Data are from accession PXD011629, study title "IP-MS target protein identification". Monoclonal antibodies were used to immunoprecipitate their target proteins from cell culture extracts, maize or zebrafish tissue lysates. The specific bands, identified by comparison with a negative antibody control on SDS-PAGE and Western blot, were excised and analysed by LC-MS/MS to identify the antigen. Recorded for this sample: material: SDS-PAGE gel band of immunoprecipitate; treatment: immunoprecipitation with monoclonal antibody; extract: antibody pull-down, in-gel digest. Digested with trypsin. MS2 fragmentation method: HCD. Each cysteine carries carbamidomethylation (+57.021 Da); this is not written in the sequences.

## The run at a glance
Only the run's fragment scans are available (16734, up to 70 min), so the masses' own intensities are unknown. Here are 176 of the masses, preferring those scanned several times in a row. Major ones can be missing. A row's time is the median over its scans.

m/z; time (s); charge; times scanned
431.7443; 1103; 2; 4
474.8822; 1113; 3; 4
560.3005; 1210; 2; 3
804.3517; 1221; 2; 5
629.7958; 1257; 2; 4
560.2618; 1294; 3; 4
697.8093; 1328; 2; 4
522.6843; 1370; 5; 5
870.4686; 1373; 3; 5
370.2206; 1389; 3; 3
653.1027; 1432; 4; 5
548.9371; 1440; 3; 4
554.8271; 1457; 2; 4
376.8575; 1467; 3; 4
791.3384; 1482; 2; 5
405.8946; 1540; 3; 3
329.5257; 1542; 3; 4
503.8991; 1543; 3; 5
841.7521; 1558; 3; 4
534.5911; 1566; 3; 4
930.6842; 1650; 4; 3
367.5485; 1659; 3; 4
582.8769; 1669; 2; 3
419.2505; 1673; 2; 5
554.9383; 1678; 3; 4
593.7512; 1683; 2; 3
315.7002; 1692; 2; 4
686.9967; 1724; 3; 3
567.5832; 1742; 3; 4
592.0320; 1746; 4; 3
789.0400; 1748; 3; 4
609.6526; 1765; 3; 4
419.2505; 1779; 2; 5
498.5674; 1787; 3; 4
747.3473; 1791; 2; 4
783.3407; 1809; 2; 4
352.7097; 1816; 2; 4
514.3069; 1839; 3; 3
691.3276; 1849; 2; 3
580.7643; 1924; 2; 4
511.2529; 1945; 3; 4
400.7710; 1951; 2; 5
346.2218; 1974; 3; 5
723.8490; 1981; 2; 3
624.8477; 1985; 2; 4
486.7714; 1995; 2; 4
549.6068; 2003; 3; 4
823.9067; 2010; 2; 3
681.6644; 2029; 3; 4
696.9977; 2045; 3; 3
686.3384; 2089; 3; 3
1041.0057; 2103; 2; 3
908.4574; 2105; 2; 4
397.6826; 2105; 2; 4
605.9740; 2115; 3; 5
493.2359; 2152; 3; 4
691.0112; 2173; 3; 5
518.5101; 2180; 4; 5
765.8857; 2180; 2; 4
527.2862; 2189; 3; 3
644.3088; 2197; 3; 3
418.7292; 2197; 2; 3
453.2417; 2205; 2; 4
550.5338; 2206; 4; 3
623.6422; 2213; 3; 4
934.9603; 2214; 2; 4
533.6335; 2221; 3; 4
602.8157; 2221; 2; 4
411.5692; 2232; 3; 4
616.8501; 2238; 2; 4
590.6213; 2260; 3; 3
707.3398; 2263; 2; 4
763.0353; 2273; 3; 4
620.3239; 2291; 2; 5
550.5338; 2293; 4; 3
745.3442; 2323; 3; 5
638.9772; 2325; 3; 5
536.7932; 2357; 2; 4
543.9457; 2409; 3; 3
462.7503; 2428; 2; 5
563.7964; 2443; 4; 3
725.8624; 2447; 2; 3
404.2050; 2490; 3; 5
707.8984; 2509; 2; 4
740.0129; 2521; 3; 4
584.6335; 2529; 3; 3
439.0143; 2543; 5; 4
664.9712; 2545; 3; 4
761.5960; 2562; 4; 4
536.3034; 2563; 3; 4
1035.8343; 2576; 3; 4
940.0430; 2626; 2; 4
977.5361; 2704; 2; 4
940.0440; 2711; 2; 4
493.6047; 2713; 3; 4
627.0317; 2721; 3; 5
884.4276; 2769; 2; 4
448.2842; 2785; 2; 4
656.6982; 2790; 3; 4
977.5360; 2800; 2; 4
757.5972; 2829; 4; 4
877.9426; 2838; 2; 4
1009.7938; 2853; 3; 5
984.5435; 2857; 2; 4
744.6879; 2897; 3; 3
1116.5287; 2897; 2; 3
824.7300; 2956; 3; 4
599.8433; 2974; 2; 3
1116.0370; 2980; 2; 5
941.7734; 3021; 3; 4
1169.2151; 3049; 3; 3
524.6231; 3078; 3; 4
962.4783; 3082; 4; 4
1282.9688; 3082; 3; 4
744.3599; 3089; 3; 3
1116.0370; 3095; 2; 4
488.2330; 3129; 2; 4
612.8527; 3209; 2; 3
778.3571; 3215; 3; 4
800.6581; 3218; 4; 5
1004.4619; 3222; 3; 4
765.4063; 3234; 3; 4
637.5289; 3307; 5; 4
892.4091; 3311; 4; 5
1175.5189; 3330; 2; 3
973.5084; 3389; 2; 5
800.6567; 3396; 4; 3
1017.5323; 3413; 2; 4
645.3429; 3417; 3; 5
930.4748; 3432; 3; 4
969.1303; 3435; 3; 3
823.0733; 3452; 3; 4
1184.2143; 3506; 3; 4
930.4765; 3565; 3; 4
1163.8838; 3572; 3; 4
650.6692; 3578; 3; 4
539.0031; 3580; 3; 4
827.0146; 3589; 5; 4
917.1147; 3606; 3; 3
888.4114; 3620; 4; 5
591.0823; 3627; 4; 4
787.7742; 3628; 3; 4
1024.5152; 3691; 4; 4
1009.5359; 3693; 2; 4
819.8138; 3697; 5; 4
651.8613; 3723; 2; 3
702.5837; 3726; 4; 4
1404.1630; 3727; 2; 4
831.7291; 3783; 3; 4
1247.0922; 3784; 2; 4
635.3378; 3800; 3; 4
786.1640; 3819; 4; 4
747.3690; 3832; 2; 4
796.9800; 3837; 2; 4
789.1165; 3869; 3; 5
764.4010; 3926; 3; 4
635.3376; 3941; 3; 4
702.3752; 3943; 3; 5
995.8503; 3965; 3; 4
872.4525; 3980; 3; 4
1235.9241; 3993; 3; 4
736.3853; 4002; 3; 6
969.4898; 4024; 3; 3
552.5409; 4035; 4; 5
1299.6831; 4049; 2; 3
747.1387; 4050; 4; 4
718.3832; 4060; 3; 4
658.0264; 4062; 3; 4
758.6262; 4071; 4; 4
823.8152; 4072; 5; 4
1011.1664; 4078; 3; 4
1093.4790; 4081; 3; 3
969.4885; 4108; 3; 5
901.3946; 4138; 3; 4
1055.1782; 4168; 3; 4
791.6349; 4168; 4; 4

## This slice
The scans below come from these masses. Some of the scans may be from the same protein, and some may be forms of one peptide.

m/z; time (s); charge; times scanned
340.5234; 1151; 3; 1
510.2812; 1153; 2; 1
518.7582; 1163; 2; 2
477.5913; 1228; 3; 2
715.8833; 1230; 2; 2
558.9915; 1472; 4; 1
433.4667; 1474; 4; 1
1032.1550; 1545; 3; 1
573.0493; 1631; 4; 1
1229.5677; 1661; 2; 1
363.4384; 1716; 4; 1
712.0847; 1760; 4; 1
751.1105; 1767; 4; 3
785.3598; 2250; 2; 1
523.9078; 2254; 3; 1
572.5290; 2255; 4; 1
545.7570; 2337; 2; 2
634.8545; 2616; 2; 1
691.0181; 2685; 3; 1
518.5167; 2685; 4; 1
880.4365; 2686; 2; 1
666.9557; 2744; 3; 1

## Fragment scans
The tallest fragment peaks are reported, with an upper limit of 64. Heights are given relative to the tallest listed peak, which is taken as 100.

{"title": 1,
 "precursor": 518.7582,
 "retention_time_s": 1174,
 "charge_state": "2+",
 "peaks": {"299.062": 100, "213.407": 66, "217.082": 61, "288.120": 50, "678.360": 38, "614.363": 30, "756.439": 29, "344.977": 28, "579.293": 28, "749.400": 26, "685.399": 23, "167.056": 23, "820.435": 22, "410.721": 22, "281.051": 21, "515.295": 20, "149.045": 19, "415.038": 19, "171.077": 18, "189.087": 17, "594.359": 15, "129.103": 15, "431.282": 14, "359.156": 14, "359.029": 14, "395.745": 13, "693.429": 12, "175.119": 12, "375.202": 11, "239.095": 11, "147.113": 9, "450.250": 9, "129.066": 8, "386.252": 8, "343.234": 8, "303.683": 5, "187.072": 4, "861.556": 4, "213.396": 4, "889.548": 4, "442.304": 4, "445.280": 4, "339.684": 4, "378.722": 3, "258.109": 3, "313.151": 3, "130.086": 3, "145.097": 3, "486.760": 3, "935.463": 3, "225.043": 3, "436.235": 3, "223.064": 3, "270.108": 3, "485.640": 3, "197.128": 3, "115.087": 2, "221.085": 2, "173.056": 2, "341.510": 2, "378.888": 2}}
Peak identities:
175.119,y1
189.087,a2
217.082,b2
258.109,int DAA
270.108,b3-H2O
288.120,b3
339.684,y5 2+
359.156,b4
375.202,y6 2+
378.722,y7-CH4SO 2+
386.252,y3-CH4SO
410.721,y7 2+
450.250,y3
486.760,p-CH4SO 2+
515.295,y4-CH4SO
579.293,y4
614.363,y5-CH4SO
678.360,y5
685.399,y6-CH4SO
749.400,y6
756.439,y7-CH4SO
820.435,y7
935.463,y8
Possible sequences:
1) TDAAVEM[+15.9949]KR	firm
Protein: Drebrin (DBN1, Q16643, Homo sapiens)

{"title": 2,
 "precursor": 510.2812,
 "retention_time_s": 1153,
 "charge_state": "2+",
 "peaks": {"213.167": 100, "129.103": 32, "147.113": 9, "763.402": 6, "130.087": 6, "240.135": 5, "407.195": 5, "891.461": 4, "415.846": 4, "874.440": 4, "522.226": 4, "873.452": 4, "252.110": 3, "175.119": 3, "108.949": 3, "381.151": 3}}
Peak identities:
129.103,y1-H2O
130.087,y1-NH3
147.113,y1
240.135,b2-NH3
407.195,y3
522.226,y4
763.402,y6
873.452,b7
874.440,y7-NH3
891.461,y7
Possible sequences:
1) KQIKDMEK	firm
Protein: EF-hand domain-containing protein D2 (EFHD2, Q96C19, Homo sapiens)

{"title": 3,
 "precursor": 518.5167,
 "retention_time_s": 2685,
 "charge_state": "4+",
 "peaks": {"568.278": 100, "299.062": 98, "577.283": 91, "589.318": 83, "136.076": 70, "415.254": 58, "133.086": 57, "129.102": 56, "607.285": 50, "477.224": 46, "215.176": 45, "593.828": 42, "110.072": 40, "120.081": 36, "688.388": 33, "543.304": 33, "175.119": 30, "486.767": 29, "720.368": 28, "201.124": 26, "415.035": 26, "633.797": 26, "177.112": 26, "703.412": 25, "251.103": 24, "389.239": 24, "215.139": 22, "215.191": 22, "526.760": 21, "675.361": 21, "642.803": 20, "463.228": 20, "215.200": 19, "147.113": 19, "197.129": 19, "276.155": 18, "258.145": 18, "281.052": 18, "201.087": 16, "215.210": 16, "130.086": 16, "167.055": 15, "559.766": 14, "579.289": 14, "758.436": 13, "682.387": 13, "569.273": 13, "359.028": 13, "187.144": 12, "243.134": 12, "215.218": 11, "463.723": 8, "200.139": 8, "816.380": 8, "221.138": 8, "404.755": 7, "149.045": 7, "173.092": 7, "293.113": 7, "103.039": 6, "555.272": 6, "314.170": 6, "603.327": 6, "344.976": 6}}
Peak identities:
110.072,H immonium
129.102,y1-H2O
130.086,y1-NH3
147.113,y1
200.139,a2
258.145,y2-H2O
276.155,y2
314.170,int AEL
389.239,y3
477.224,b8 2+
526.760,b9 2+
568.278,b10-H2O 2+
577.283,b10 2+
589.318,y5
633.797,b11-H2O 2+
642.803,b11 2+
688.388,y6
816.380,b7
Possible sequences:
1) NIDRETSHVTMVVAELEK	firm
Protein: E3 ubiquitin-protein transferase MAEA (MAEA, Q7L5Y9, Homo sapiens)

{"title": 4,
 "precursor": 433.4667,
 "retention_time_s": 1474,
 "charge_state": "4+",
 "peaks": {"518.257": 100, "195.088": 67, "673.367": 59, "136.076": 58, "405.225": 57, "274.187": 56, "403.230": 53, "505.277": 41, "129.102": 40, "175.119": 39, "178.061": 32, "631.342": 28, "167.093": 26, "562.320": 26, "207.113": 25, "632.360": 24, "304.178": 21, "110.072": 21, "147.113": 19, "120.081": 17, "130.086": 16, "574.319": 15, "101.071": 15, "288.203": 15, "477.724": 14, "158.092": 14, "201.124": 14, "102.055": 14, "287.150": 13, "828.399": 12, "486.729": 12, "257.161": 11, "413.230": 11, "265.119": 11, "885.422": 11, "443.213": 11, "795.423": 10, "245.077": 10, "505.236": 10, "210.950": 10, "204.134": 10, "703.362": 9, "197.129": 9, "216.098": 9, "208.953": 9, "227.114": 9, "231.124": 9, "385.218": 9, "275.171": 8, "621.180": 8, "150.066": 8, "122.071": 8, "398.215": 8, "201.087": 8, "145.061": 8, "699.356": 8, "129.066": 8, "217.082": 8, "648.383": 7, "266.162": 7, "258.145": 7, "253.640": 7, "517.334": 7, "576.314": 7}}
Peak identities:
101.071,Q immonium
102.055,E immonium
110.072,H immonium
120.081,F immonium
158.092,y1-NH3
175.119,y1
257.161,y2-NH3
266.162,b2
274.187,y2
385.218,y3-H2O
403.230,y3
413.230,b3
443.213,b8 2+
477.724,b9-H2O 2+
486.729,b9 2+
518.257,y4
631.342,y5
699.356,b6
828.399,b7
885.422,b8
Possible sequences:
1) KHFSQAEGSQLDEVR	firm
Protein: E3 ubiquitin-protein transferase MAEA (MAEA, Q7L5Y9, Homo sapiens)

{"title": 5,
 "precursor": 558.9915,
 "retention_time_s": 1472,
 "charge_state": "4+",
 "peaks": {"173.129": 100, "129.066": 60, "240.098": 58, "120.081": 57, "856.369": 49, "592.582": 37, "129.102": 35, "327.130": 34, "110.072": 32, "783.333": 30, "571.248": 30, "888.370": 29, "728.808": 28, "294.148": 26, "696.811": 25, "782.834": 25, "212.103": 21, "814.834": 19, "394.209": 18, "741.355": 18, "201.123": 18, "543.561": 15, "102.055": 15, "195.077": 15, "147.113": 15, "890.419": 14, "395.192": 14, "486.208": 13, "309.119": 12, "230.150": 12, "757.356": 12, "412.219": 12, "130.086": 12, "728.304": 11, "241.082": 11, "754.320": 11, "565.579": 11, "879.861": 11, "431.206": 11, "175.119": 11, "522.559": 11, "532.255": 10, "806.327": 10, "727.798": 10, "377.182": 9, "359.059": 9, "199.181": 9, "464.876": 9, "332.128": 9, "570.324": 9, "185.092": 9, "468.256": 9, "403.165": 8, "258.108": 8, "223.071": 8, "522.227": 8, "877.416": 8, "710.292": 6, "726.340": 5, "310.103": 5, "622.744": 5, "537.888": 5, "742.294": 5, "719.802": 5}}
Peak identities:
102.055,a1
110.072,H immonium
120.081,F immonium
129.102,y1-H2O
130.086,y1-NH3
147.113,y1
230.150,y2-CH4SO
240.098,b2-H2O
241.082,b2-NH3
258.108,b2
294.148,y2
327.130,b3-H2O
431.206,y3
468.256,y4-CH4SO
486.208,y11 3+
532.255,y4
543.561,y13 3+
592.582,y14 3+
696.811,y11-CH4SO 2+
719.802,y11-H2O 2+
726.340,y6-CH4SO
728.808,y11 2+
782.834,y13-CH4SO 2+
783.333,y13-CH4SO 2+ isotope
806.327,y13-NH3 2+
814.834,y13 2+
856.369,y14-CH4SO 2+
879.861,y14-NH3 2+
888.370,y14 2+
Possible sequences:
1) EQSIFGDHRDEEEETHM[+15.9949]K	good
Protein: Drebrin (DBN1, Q16643, Homo sapiens)

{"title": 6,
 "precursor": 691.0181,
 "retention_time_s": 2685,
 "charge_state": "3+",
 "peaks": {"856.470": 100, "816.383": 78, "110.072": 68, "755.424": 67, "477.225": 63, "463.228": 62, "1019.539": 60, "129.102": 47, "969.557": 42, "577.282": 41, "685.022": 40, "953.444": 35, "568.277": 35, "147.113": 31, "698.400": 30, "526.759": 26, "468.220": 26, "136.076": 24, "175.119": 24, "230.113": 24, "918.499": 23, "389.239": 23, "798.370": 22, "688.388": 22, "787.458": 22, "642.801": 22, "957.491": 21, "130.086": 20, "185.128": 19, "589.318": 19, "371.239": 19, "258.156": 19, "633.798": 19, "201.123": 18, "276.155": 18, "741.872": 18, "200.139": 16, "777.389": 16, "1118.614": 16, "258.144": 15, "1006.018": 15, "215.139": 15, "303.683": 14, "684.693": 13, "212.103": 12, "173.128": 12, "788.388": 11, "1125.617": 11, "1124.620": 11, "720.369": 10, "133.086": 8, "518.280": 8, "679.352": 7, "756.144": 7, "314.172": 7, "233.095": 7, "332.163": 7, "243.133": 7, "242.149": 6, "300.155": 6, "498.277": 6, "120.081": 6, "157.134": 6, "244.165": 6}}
Same neutral mass as scan 3, at another charge and at about the same time. Shared peaks include scan 3's b9 2+, b10 2+, b11 2+, y1, y2, y3, y5 and y6.
Peak identities:
110.072,H immonium
129.102,y1-H2O
130.086,y1-NH3
147.113,y1
173.128,int VT-CO
200.139,a2
201.123,int VT
215.139,int EL-CO
233.095,int TM
243.133,int EL
258.144,y2-H2O
276.155,y2
300.155,int VAE
314.172,int AEL
332.163,int VTM
389.239,y3
468.220,b8-H2O 2+
477.225,b8 2+
518.280,y4
526.759,b9 2+
568.277,b10-H2O 2+
577.282,b10 2+
589.318,y5
633.798,b11-H2O 2+
642.801,b11 2+
685.022,p-H2O 3+
688.388,y6
741.872,b13 2+
777.389,b14 2+
787.458,y7
788.388,a7
798.370,b7-H2O
816.383,b7
918.499,y8
953.444,b8
1019.539,y9
1118.614,y10
Possible sequences:
1) NIDRETSHVTMVVAELEK	firm
Protein: E3 ubiquitin-protein transferase MAEA (MAEA, Q7L5Y9, Homo sapiens)
Probably co-isolated: LATQLTGPVMPVR, charge 2, m/z 691.90; its peaks: y1 175.119, b2 185.128, y3 371.239, y6 698.400, y7 755.424, y8 856.470, y9 969.557

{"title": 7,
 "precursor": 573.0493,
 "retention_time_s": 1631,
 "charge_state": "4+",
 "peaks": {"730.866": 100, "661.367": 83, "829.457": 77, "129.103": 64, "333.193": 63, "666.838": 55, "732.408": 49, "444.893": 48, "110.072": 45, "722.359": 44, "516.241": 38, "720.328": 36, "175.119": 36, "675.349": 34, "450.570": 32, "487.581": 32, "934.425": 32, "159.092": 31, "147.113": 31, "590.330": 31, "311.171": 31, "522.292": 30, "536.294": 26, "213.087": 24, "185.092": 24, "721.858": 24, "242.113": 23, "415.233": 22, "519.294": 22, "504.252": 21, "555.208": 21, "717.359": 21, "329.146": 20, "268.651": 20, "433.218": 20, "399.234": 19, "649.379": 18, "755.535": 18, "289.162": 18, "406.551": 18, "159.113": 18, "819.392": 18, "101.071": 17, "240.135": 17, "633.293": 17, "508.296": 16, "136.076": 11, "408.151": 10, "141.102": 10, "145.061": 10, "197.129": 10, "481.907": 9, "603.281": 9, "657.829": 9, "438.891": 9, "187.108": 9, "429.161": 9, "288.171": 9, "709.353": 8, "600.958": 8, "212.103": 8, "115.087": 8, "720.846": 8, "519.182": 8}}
Peak identities:
101.071,Q immonium
110.072,H immonium
129.103,y1-H2O
147.113,y1
159.092,W immonium
159.113,int SV-CO
187.108,int SV
240.135,int PAA
268.651,b4 2+
311.171,int PAAA
333.193,y2
399.234,b3
406.551,b10 3+
415.233,y8 2+
444.893,b11 3+
487.581,b12 3+
508.296,a4
519.294,y4
522.292,b8 2+
536.294,b4
590.330,y5
649.379,b5
657.829,b11-H2O 2+
661.367,y6
666.838,b11 2+
721.858,b12-H2O 2+
722.359,b12-NH3 2+
730.866,b12 2+
732.408,y7
829.457,y8
Possible sequences:
1) RIEHLKEHSSDQPAAASVWK	firm
Protein: E3 ubiquitin-protein transferase MAEA (MAEA, Q7L5Y9, Homo sapiens)

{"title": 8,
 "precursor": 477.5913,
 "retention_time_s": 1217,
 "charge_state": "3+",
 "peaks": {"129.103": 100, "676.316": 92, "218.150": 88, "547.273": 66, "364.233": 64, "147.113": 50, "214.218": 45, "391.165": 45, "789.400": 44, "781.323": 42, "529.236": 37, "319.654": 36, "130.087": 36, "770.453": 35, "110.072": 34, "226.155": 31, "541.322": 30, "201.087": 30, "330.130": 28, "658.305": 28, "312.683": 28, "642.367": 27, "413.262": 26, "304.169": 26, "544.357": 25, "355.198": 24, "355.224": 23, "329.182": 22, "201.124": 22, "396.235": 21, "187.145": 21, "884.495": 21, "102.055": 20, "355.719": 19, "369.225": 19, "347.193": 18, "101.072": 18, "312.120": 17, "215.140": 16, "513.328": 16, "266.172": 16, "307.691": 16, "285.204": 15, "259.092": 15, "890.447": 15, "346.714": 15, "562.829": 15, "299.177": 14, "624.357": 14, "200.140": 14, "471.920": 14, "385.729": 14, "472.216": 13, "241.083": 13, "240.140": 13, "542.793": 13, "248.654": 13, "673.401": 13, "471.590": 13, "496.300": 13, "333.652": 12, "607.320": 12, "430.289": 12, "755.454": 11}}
Peak identities:
101.072,Q immonium
102.055,E immonium
129.103,y1-H2O
130.087,y1-NH3
147.113,y1
187.145,int TL-CO
200.140,y2-H2O
201.087,int EA
201.124,y2-NH3
215.140,int TL
218.150,y2
241.083,int EE-H2O
259.092,int EE
285.204,b2
312.120,int EAE-H2O
312.683,b5-H2O 2+
329.182,y3-H2O
330.130,int EAE
347.193,y3
369.225,b6-H2O 2+
396.235,b3-NH3
413.262,b3
471.590,p-H2O 3+
471.920,p-NH3 3+
513.328,a4
541.322,b4
542.793,b9 2+
547.273,y5
624.357,b5-H2O
642.367,b5
658.305,y6-H2O
676.316,y6
755.454,b6
789.400,y7
884.495,b7
890.447,y8
Possible sequences:
1) RKQQTLEAEEAK	firm
Protein: Drebrin (DBN1, Q16643, Homo sapiens)

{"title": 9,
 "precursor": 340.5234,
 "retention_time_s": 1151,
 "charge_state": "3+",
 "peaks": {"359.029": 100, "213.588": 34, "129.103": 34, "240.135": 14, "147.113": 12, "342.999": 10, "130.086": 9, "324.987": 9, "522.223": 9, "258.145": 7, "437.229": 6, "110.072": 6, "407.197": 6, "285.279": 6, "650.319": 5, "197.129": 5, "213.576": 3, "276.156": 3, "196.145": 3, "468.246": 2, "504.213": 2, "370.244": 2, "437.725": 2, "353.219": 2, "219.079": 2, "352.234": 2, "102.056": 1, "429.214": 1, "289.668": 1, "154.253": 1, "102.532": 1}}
The same neutral mass as scan 2, at another charge and at about the same time. Shared peaks include scan 2's y1, y3 and y4.
Peak identities:
102.056,E immonium
129.103,y1-H2O
130.086,y1-NH3
147.113,y1
240.135,b2-NH3
258.145,y2-H2O
276.156,y2
352.234,b3-H2O
353.219,b3-NH3
370.244,b3
407.197,y3
437.229,b7 2+
437.725,y7-NH3 2+
504.213,y4-H2O
522.223,y4
650.319,y5
Possible sequences:
1) KQIKDMEK	firm
Protein: EF-hand domain-containing protein D2 (EFHD2, Q96C19, Homo sapiens)

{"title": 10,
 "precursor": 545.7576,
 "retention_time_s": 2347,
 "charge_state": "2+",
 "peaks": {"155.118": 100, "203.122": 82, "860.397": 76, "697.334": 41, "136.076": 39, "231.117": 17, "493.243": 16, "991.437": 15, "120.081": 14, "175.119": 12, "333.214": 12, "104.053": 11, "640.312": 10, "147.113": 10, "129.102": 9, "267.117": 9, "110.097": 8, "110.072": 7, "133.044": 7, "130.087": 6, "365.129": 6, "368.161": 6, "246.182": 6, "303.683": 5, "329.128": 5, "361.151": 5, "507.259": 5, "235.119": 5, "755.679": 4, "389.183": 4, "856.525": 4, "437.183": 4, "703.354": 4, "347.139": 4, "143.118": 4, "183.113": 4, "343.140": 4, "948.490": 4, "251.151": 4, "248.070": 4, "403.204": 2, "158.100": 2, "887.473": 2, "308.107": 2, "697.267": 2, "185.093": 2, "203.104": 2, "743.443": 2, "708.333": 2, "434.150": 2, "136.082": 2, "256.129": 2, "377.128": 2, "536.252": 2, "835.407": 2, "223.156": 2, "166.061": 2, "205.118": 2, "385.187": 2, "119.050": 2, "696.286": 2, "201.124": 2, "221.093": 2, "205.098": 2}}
Peak identities:
104.053,M immonium
120.081,F immonium
129.102,y1-H2O
130.087,y1-NH3
133.044,C(cam) immonium
136.076,Y immonium
147.113,y1
203.122,a2
205.098,int GF
221.093,int YG
231.117,b2
246.182,y2
248.070,int CS
308.107,int FC
329.128,int CSV-H2O
333.214,y3
347.139,int CSV
365.129,int GFC
368.161,int YGF
493.243,y4
640.312,y5
697.334,y6
860.397,y7
991.437,y8
Possible sequences:
1) VMYGFCSVK	firm
Protein: Drebrin (DBN1, Q16643, Homo sapiens)

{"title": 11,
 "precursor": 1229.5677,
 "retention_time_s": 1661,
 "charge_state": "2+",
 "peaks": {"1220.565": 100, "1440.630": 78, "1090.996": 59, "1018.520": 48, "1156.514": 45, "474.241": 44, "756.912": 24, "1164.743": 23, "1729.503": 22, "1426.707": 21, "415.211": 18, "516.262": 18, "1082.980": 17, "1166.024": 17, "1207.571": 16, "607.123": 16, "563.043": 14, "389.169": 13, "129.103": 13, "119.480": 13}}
Peak identities:
129.103,y1-H2O
415.211,y3
516.262,y4
1018.520,b9
1090.996,b18 2+
1156.514,b19 2+
1220.565,p-H2O 2+
1426.707,b12
1440.630,y11
Possible sequences:
1) LKEQSIFGDHRDEEEETHMK	good
Protein: Drebrin (DBN1, Q16643, Homo sapiens)

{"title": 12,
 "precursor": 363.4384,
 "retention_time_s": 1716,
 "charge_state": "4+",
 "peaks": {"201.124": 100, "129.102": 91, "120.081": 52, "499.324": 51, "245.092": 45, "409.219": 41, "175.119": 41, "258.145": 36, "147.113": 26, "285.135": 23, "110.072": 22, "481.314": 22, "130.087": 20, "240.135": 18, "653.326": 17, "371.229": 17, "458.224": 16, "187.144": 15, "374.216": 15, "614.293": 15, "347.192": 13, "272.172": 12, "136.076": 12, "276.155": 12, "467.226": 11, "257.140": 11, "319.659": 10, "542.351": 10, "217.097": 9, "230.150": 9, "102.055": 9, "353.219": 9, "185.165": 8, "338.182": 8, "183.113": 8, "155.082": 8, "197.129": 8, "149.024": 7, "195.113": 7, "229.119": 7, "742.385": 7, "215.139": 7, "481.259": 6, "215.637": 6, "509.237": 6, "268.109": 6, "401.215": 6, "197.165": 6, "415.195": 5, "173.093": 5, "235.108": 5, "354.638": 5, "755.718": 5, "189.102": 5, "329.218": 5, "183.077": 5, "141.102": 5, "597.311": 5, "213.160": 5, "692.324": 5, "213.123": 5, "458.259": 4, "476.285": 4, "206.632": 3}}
Peak identities:
102.055,E immonium
110.072,H immonium
120.081,F immonium
129.102,y1-H2O
130.087,y1-NH3
147.113,y1
213.123,b2-NH3
230.150,b2
258.145,y2-H2O
276.155,y2
347.192,y3
415.195,y7-NH3 2+
458.224,y4-NH3
458.259,b4
692.324,y6-NH3
742.385,b6
Possible sequences:
1) TKEVFHFSQAEK	firm
Protein: E3 ubiquitin-protein transferase MAEA (MAEA, Q7L5Y9, Homo sapiens)

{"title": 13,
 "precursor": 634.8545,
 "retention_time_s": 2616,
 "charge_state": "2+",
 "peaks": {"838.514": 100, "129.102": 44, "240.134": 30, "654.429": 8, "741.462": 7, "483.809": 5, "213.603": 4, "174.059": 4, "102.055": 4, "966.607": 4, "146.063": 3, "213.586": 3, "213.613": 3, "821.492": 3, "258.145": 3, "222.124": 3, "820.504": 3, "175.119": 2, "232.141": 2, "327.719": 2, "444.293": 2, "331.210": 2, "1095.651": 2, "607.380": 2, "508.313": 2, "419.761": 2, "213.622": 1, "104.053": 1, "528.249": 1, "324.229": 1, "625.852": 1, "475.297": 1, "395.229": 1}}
Peak identities:
102.055,E immonium
104.053,M immonium
146.063,a1
174.059,b1
175.119,y1
232.141,y2
331.210,y3
444.293,y4
625.852,p-H2O 2+
1095.651,y11
Possible sequences:
1) [+42.0106]-MAEAIIGPLVGR	good
Protein: Disease resistance protein-like (LOC103640675, K7TI69, Zea mays)

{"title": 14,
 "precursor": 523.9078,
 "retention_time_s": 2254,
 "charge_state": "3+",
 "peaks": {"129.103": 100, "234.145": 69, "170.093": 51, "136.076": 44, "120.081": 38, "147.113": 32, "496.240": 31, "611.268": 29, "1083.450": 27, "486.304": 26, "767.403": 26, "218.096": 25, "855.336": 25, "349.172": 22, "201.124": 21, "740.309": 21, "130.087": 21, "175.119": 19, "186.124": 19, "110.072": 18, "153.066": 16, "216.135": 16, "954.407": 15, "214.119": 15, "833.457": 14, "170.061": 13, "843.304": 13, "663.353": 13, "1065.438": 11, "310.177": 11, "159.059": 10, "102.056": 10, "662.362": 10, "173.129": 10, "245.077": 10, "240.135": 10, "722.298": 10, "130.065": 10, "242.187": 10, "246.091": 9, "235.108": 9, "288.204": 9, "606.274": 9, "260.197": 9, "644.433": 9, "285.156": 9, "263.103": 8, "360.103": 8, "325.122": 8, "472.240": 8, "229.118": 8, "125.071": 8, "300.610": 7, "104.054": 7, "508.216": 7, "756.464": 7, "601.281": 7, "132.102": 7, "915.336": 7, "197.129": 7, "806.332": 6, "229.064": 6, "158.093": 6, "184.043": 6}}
Peak identities:
102.056,E immonium
104.054,M immonium
120.081,F immonium
129.103,y1-H2O
130.087,y1-NH3
147.113,y1
216.135,y2-H2O
218.096,a2
229.064,b2-NH3
234.145,y2
246.091,b2
349.172,y3
360.103,int DED
472.240,int KEVD
496.240,y4
606.274,y10 2+
611.268,y5
722.298,y6-H2O
740.309,y6
855.336,y7
954.407,y8
1065.438,y9-H2O
1083.450,y9
Possible sequences:
1) NMIKEVDEDFDSK	firm
Protein: EF-hand domain-containing protein D2 (EFHD2, Q96C19, Homo sapiens)

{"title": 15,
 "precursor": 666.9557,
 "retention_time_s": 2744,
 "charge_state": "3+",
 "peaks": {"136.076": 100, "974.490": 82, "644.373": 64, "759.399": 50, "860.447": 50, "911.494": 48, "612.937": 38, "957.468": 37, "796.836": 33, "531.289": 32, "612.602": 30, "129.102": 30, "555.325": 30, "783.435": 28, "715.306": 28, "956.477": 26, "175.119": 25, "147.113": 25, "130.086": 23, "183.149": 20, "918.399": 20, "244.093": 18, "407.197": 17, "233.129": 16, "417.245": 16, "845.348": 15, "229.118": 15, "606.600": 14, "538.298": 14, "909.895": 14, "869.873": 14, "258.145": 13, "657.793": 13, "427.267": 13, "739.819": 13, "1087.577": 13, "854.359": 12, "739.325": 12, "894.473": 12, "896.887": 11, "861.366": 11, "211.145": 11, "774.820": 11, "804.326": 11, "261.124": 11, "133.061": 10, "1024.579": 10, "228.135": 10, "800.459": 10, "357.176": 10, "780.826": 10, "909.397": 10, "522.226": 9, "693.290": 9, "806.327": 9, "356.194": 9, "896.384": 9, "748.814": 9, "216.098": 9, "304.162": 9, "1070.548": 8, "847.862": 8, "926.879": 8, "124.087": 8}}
Peak identities:
129.102,y1-H2O
130.086,y1-NH3
136.076,Y immonium
147.113,y1
258.145,y2-H2O
261.124,b4 2+
407.197,y3
522.226,y4
612.602,y16 3+
612.937,y16 3+ isotope
739.325,b13 2+
739.819,y13 2+
796.836,b14 2+
861.366,y15 2+
909.397,y16-H2O 2+
909.895,y16-NH3 2+
918.399,y16 2+
926.879,b16 2+
Possible sequences:
1) YNDKELDDNAIEGDMEK	good
Protein: Transcriptional regulatory protein rxt3 (Zm00014a_010615, A0A3L6F762, Zea mays)

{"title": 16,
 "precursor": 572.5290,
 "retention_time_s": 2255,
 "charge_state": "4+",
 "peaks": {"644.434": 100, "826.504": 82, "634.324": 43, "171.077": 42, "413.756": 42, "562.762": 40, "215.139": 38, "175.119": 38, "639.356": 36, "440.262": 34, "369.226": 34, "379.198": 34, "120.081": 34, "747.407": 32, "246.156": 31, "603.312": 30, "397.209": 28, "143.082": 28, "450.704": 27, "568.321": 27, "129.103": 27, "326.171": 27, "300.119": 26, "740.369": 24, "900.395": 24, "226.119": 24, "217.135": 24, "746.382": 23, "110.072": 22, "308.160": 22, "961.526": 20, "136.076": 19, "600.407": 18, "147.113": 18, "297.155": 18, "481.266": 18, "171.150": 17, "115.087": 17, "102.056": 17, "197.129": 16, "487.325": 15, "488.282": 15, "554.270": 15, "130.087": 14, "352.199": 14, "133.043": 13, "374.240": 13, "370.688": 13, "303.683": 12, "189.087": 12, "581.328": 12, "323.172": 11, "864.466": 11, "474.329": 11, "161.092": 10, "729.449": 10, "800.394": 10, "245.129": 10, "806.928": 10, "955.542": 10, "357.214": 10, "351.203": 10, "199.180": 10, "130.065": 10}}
Peak identities:
102.056,E immonium
115.087,a2
143.082,b2
175.119,y1
352.199,y3-NH3
369.226,y3
440.262,y4
481.266,y9 2+
568.321,y5
639.356,y6
864.466,y8
961.526,y9
Possible sequences:
1) AAAPQAWAGPM[+15.9949]EEPPQAQAPPR	good
Protein: Drebrin (DBN1, Q16643, Homo sapiens)

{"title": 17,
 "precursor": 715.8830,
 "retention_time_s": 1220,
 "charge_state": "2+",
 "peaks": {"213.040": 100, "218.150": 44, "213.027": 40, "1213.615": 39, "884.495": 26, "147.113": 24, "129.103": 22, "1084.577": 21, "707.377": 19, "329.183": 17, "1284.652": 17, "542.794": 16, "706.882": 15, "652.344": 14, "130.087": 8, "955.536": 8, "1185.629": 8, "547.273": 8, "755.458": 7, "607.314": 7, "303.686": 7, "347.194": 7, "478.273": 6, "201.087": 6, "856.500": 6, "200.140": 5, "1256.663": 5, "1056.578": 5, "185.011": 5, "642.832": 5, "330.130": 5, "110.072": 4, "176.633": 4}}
Same neutral mass as scan 8, at another charge and at about the same time. The peaks in common include scan 8's b6, b7, b9 2+, y1, y2, y3 and y5.
Peak identities:
129.103,y1-H2O
130.087,y1-NH3
147.113,y1
200.140,y2-H2O
201.087,int EA
218.150,y2
329.183,y3-H2O
330.130,int EAE
347.194,y3
478.273,b8 2+
542.794,b9 2+
547.273,y5
607.314,b10 2+
642.832,b11 2+
706.882,p-H2O 2+
707.377,p-NH3 2+
755.458,b6
856.500,a7
884.495,b7
955.536,b8
1056.578,a9
1084.577,b9
1185.629,a10
1213.615,b10
1256.663,a11
1284.652,b11
Possible sequences:
1) RKQQTLEAEEAK	firm
Protein: Drebrin (DBN1, Q16643, Homo sapiens)

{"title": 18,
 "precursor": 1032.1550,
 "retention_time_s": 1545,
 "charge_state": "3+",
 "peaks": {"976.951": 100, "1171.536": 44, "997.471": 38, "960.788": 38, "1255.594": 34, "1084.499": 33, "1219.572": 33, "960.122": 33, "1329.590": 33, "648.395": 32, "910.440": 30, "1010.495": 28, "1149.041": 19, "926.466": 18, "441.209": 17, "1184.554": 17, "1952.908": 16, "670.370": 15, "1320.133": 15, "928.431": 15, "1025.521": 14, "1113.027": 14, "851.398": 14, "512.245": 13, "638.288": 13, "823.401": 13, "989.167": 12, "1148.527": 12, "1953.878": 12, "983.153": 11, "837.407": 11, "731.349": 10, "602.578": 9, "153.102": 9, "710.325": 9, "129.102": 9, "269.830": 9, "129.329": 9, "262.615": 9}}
Peak identities: no ion series assigned
Possible sequences: unknown

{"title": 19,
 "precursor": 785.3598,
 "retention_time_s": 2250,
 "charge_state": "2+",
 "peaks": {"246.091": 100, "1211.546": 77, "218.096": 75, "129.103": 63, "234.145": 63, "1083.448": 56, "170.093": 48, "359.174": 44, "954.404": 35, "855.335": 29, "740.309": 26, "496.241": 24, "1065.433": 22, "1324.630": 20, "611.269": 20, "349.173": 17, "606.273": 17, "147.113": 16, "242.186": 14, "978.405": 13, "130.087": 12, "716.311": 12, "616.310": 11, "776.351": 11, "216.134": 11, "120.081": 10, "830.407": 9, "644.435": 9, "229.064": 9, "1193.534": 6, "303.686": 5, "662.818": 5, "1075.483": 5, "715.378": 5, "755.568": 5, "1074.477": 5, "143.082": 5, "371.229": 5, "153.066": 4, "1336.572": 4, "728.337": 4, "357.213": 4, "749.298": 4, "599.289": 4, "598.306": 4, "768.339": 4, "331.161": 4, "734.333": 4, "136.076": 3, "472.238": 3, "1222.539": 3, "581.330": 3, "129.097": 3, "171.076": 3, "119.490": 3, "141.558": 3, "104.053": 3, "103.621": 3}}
The same neutral mass as scan 14, at another charge and at about the same time. Shared peaks include that scan's y3, y4, y5, y6, y7, y8, y9 and y10 2+.
Peak identities:
104.053,M immonium
120.081,F immonium
129.103,y1-H2O
130.087,y1-NH3
147.113,y1
216.134,y2-H2O
218.096,a2
229.064,b2-NH3
234.145,y2
242.186,int IK
246.091,b2
331.161,y3-H2O
349.173,y3
357.213,int KEV
359.174,b3
371.229,int IKE
472.238,int KEVD
496.241,y4
598.306,b5-H2O
599.289,b5-NH3
606.273,y10 2+
611.269,y5
616.310,b5
662.818,y11 2+
715.378,b6
728.337,y12 2+
740.309,y6
776.351,p-H2O 2+
830.407,b7
855.335,y7
954.404,y8
1065.433,y9-H2O
1074.477,b9
1075.483,b9 isotope
1083.448,y9
1193.534,y10-H2O
1211.546,y10
1324.630,y11
1336.572,b11
Possible sequences:
1) NMIKEVDEDFDSK	firm
Protein: EF-hand domain-containing protein D2 (EFHD2, Q96C19, Homo sapiens)

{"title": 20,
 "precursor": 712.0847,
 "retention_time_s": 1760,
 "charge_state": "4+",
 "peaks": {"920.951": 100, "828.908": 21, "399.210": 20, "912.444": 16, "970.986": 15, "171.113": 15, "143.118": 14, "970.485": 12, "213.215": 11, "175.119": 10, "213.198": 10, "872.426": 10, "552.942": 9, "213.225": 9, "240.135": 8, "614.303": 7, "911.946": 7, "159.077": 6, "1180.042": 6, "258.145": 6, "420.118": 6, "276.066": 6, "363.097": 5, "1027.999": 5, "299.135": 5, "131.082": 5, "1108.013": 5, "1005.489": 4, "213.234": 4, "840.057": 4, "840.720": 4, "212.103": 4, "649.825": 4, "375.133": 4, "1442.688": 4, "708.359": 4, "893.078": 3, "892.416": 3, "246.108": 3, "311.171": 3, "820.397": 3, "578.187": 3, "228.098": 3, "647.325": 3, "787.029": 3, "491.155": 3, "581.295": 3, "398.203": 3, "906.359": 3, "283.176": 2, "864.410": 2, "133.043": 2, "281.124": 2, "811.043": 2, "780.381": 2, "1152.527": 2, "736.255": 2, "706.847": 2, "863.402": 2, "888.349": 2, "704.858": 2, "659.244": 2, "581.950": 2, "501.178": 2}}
Peak identities:
131.082,int AS-CO
133.043,C(cam) immonium
143.118,a2
159.077,int AS
171.113,b2
175.119,y1
228.098,int SAS-H2O
240.135,b3-H2O
246.108,int SAS
258.145,b3
276.066,int CD
311.171,b4-H2O
363.097,int SCD
375.133,int CDV
398.203,b5-H2O
399.210,y3
420.118,int GSCD
552.942,y14 3+
581.295,y10 2+
581.950,y15 3+
614.303,y16 3+
647.325,y17 3+
649.825,y11 2+
706.847,y12 2+
780.381,y13 2+
787.029,y21 3+
820.397,y14-NH3 2+
828.908,y14 2+
863.402,y24 3+
872.426,y15 2+
888.349,b10-H2O
892.416,y25 3+
906.359,b10
911.946,y16-H2O 2+
912.444,y16-NH3 2+
920.951,y16 2+
970.485,y17 2+
970.986,y17 2+ isotope
1005.489,y9
1027.999,y18 2+
1108.013,y19 2+
1180.042,y21 2+
Possible sequences:
1) VASASAGSCDVPSPFNHRPGSHLDSHR	firm
Protein: Drebrin (DBN1, Q16643, Homo sapiens)

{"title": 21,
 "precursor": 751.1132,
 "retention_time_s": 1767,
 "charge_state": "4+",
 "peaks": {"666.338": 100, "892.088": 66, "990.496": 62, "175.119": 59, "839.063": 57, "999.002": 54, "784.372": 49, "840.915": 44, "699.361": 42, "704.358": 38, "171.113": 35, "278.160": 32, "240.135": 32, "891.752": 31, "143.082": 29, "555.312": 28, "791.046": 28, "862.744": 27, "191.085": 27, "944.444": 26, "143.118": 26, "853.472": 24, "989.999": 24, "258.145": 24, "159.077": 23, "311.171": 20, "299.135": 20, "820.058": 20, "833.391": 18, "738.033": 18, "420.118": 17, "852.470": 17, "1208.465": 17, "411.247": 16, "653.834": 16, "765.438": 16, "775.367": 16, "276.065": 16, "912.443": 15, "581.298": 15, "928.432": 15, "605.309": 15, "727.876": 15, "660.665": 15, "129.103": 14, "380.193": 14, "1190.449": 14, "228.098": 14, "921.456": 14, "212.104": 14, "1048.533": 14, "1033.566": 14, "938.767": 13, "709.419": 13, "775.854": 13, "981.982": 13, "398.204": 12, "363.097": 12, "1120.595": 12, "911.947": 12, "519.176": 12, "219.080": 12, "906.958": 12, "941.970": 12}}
Relative to scan 20, the neutral mass is about 156.11 Da heavier. Recurring here: scan 20's b2, b3 and y1. Moved by the same mass, divided by the ion's charge: that scan's y3 to 555.312 (y4 here), y11 2+ to 727.876 (y12 2+ here), y14 2+ to 906.958 (y15 2+ here), y16 2+ to 999.002 (y17 2+ here), y16 3+ to 666.338 (y17 3+ here).
Peak identities:
143.118,a2
159.077,int AS
171.113,b2
175.119,y1
240.135,b3-H2O
258.145,b3
276.065,int CD
278.160,y4 2+
311.171,b4-H2O
363.097,int SCD
398.204,b5-H2O
420.118,int GSCD
555.312,y4
581.298,y10 2+
666.338,y17 3+
699.361,y18 3+
727.876,y12 2+
791.046,y20 3+
820.058,y21 3+
839.063,y22 3+
862.744,y23 3+
891.752,y24 3+
892.088,y24 3+ isotope
906.958,y15 2+
941.970,y16-NH3 2+
944.444,y26 3+
989.999,y17-H2O 2+
990.496,y8-NH3
999.002,y17 2+
1048.533,y18 2+
Possible sequences:
1) VASASAGSCDVPSPFNHRPGSHLDSHRR	firm
Protein: Drebrin (DBN1, Q16643, Homo sapiens)

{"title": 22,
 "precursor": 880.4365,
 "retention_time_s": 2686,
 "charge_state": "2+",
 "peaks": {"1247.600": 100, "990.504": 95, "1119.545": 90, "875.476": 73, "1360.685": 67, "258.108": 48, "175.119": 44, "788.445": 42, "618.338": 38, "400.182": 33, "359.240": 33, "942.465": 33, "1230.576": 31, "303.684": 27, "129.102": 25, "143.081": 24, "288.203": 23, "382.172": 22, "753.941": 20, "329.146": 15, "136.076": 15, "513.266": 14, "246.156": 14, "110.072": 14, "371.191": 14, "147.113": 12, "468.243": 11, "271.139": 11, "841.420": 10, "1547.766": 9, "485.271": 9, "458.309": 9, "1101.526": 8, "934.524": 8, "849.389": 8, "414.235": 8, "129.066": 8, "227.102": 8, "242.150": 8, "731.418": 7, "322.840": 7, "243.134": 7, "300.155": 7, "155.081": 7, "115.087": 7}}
Peak identities:
115.087,a2
129.066,int AG
143.081,b2
175.119,y1
242.150,int LQ
243.134,int EL
246.156,y2
258.108,int QE
271.139,b4
300.155,int GEL
329.146,int AAGE
359.240,y3
371.191,int ELQ
382.172,b5-H2O
400.182,b5
458.309,y4
485.271,a6
513.266,b6
618.338,y5
731.418,y6
788.445,y7
875.476,y8
990.504,y9
1101.526,y10-H2O
1119.545,y10
1230.576,y11-NH3
1247.600,y11
1360.685,y12
Possible sequences:
1) AAAGELQEDSGLCVLAR	firm
Protein: EF-hand domain-containing protein D2 (EFHD2, Q96C19, Homo sapiens)

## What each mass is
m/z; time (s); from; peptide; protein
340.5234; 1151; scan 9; KQIKDMEK; EFHD2
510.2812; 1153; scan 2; KQIKDMEK; EFHD2
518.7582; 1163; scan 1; TDAAVEM[+15.9949]KR; DBN1
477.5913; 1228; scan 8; RKQQTLEAEEAK; DBN1
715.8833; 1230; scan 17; RKQQTLEAEEAK; DBN1
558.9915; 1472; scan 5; EQSIFGDHRDEEEETHM[+15.9949]K; DBN1
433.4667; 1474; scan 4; KHFSQAEGSQLDEVR; MAEA
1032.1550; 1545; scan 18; unassigned; -
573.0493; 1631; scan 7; RIEHLKEHSSDQPAAASVWK; MAEA
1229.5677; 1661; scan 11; LKEQSIFGDHRDEEEETHMK; DBN1
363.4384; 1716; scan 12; TKEVFHFSQAEK; MAEA
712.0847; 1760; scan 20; VASASAGSCDVPSPFNHRPGSHLDSHR; DBN1
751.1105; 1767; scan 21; VASASAGSCDVPSPFNHRPGSHLDSHRR; DBN1
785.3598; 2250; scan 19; NMIKEVDEDFDSK; EFHD2
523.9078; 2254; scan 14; NMIKEVDEDFDSK; EFHD2
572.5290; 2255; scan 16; AAAPQAWAGPM[+15.9949]EEPPQAQAPPR; DBN1
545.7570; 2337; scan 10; VMYGFCSVK; DBN1
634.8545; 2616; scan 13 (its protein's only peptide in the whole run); [+42.0106]-MAEAIIGPLVGR; Disease resistance protein-like (K7TI69) (rests on one peptide)
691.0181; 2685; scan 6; NIDRETSHVTMVVAELEK; MAEA
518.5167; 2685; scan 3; NIDRETSHVTMVVAELEK; MAEA
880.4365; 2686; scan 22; AAAGELQEDSGLCVLAR; EFHD2
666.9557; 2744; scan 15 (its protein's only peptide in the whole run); YNDKELDDNAIEGDMEK; Transcriptional regulatory protein rxt3 (A0A3L6F762) (rests on one peptide)

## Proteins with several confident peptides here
- Scans 1, 5, 8, 10, 11, 16, 17, 20 and 21: 8 peptides of Drebrin (DBN1, Q16643, Homo sapiens). These scans cover residues 63-71, 166-174, 237-248, 251-270, 300-327 and 391-412 of its 649 residues.
- Scans 2, 9, 14, 19 and 22: 3 peptides of EF-hand domain-containing protein D2 (EFHD2, Q96C19, Homo sapiens). These scans cover residues 92-99, 135-147 and 160-176 of its 240 residues.
- Scans 3, 4, 6, 7 and 12: 4 peptides of E3 ubiquitin-protein transferase MAEA (MAEA, Q7L5Y9, Homo sapiens). These scans cover residues 39-56, 102-121, 223-237 and 381-392 of its 396 residues.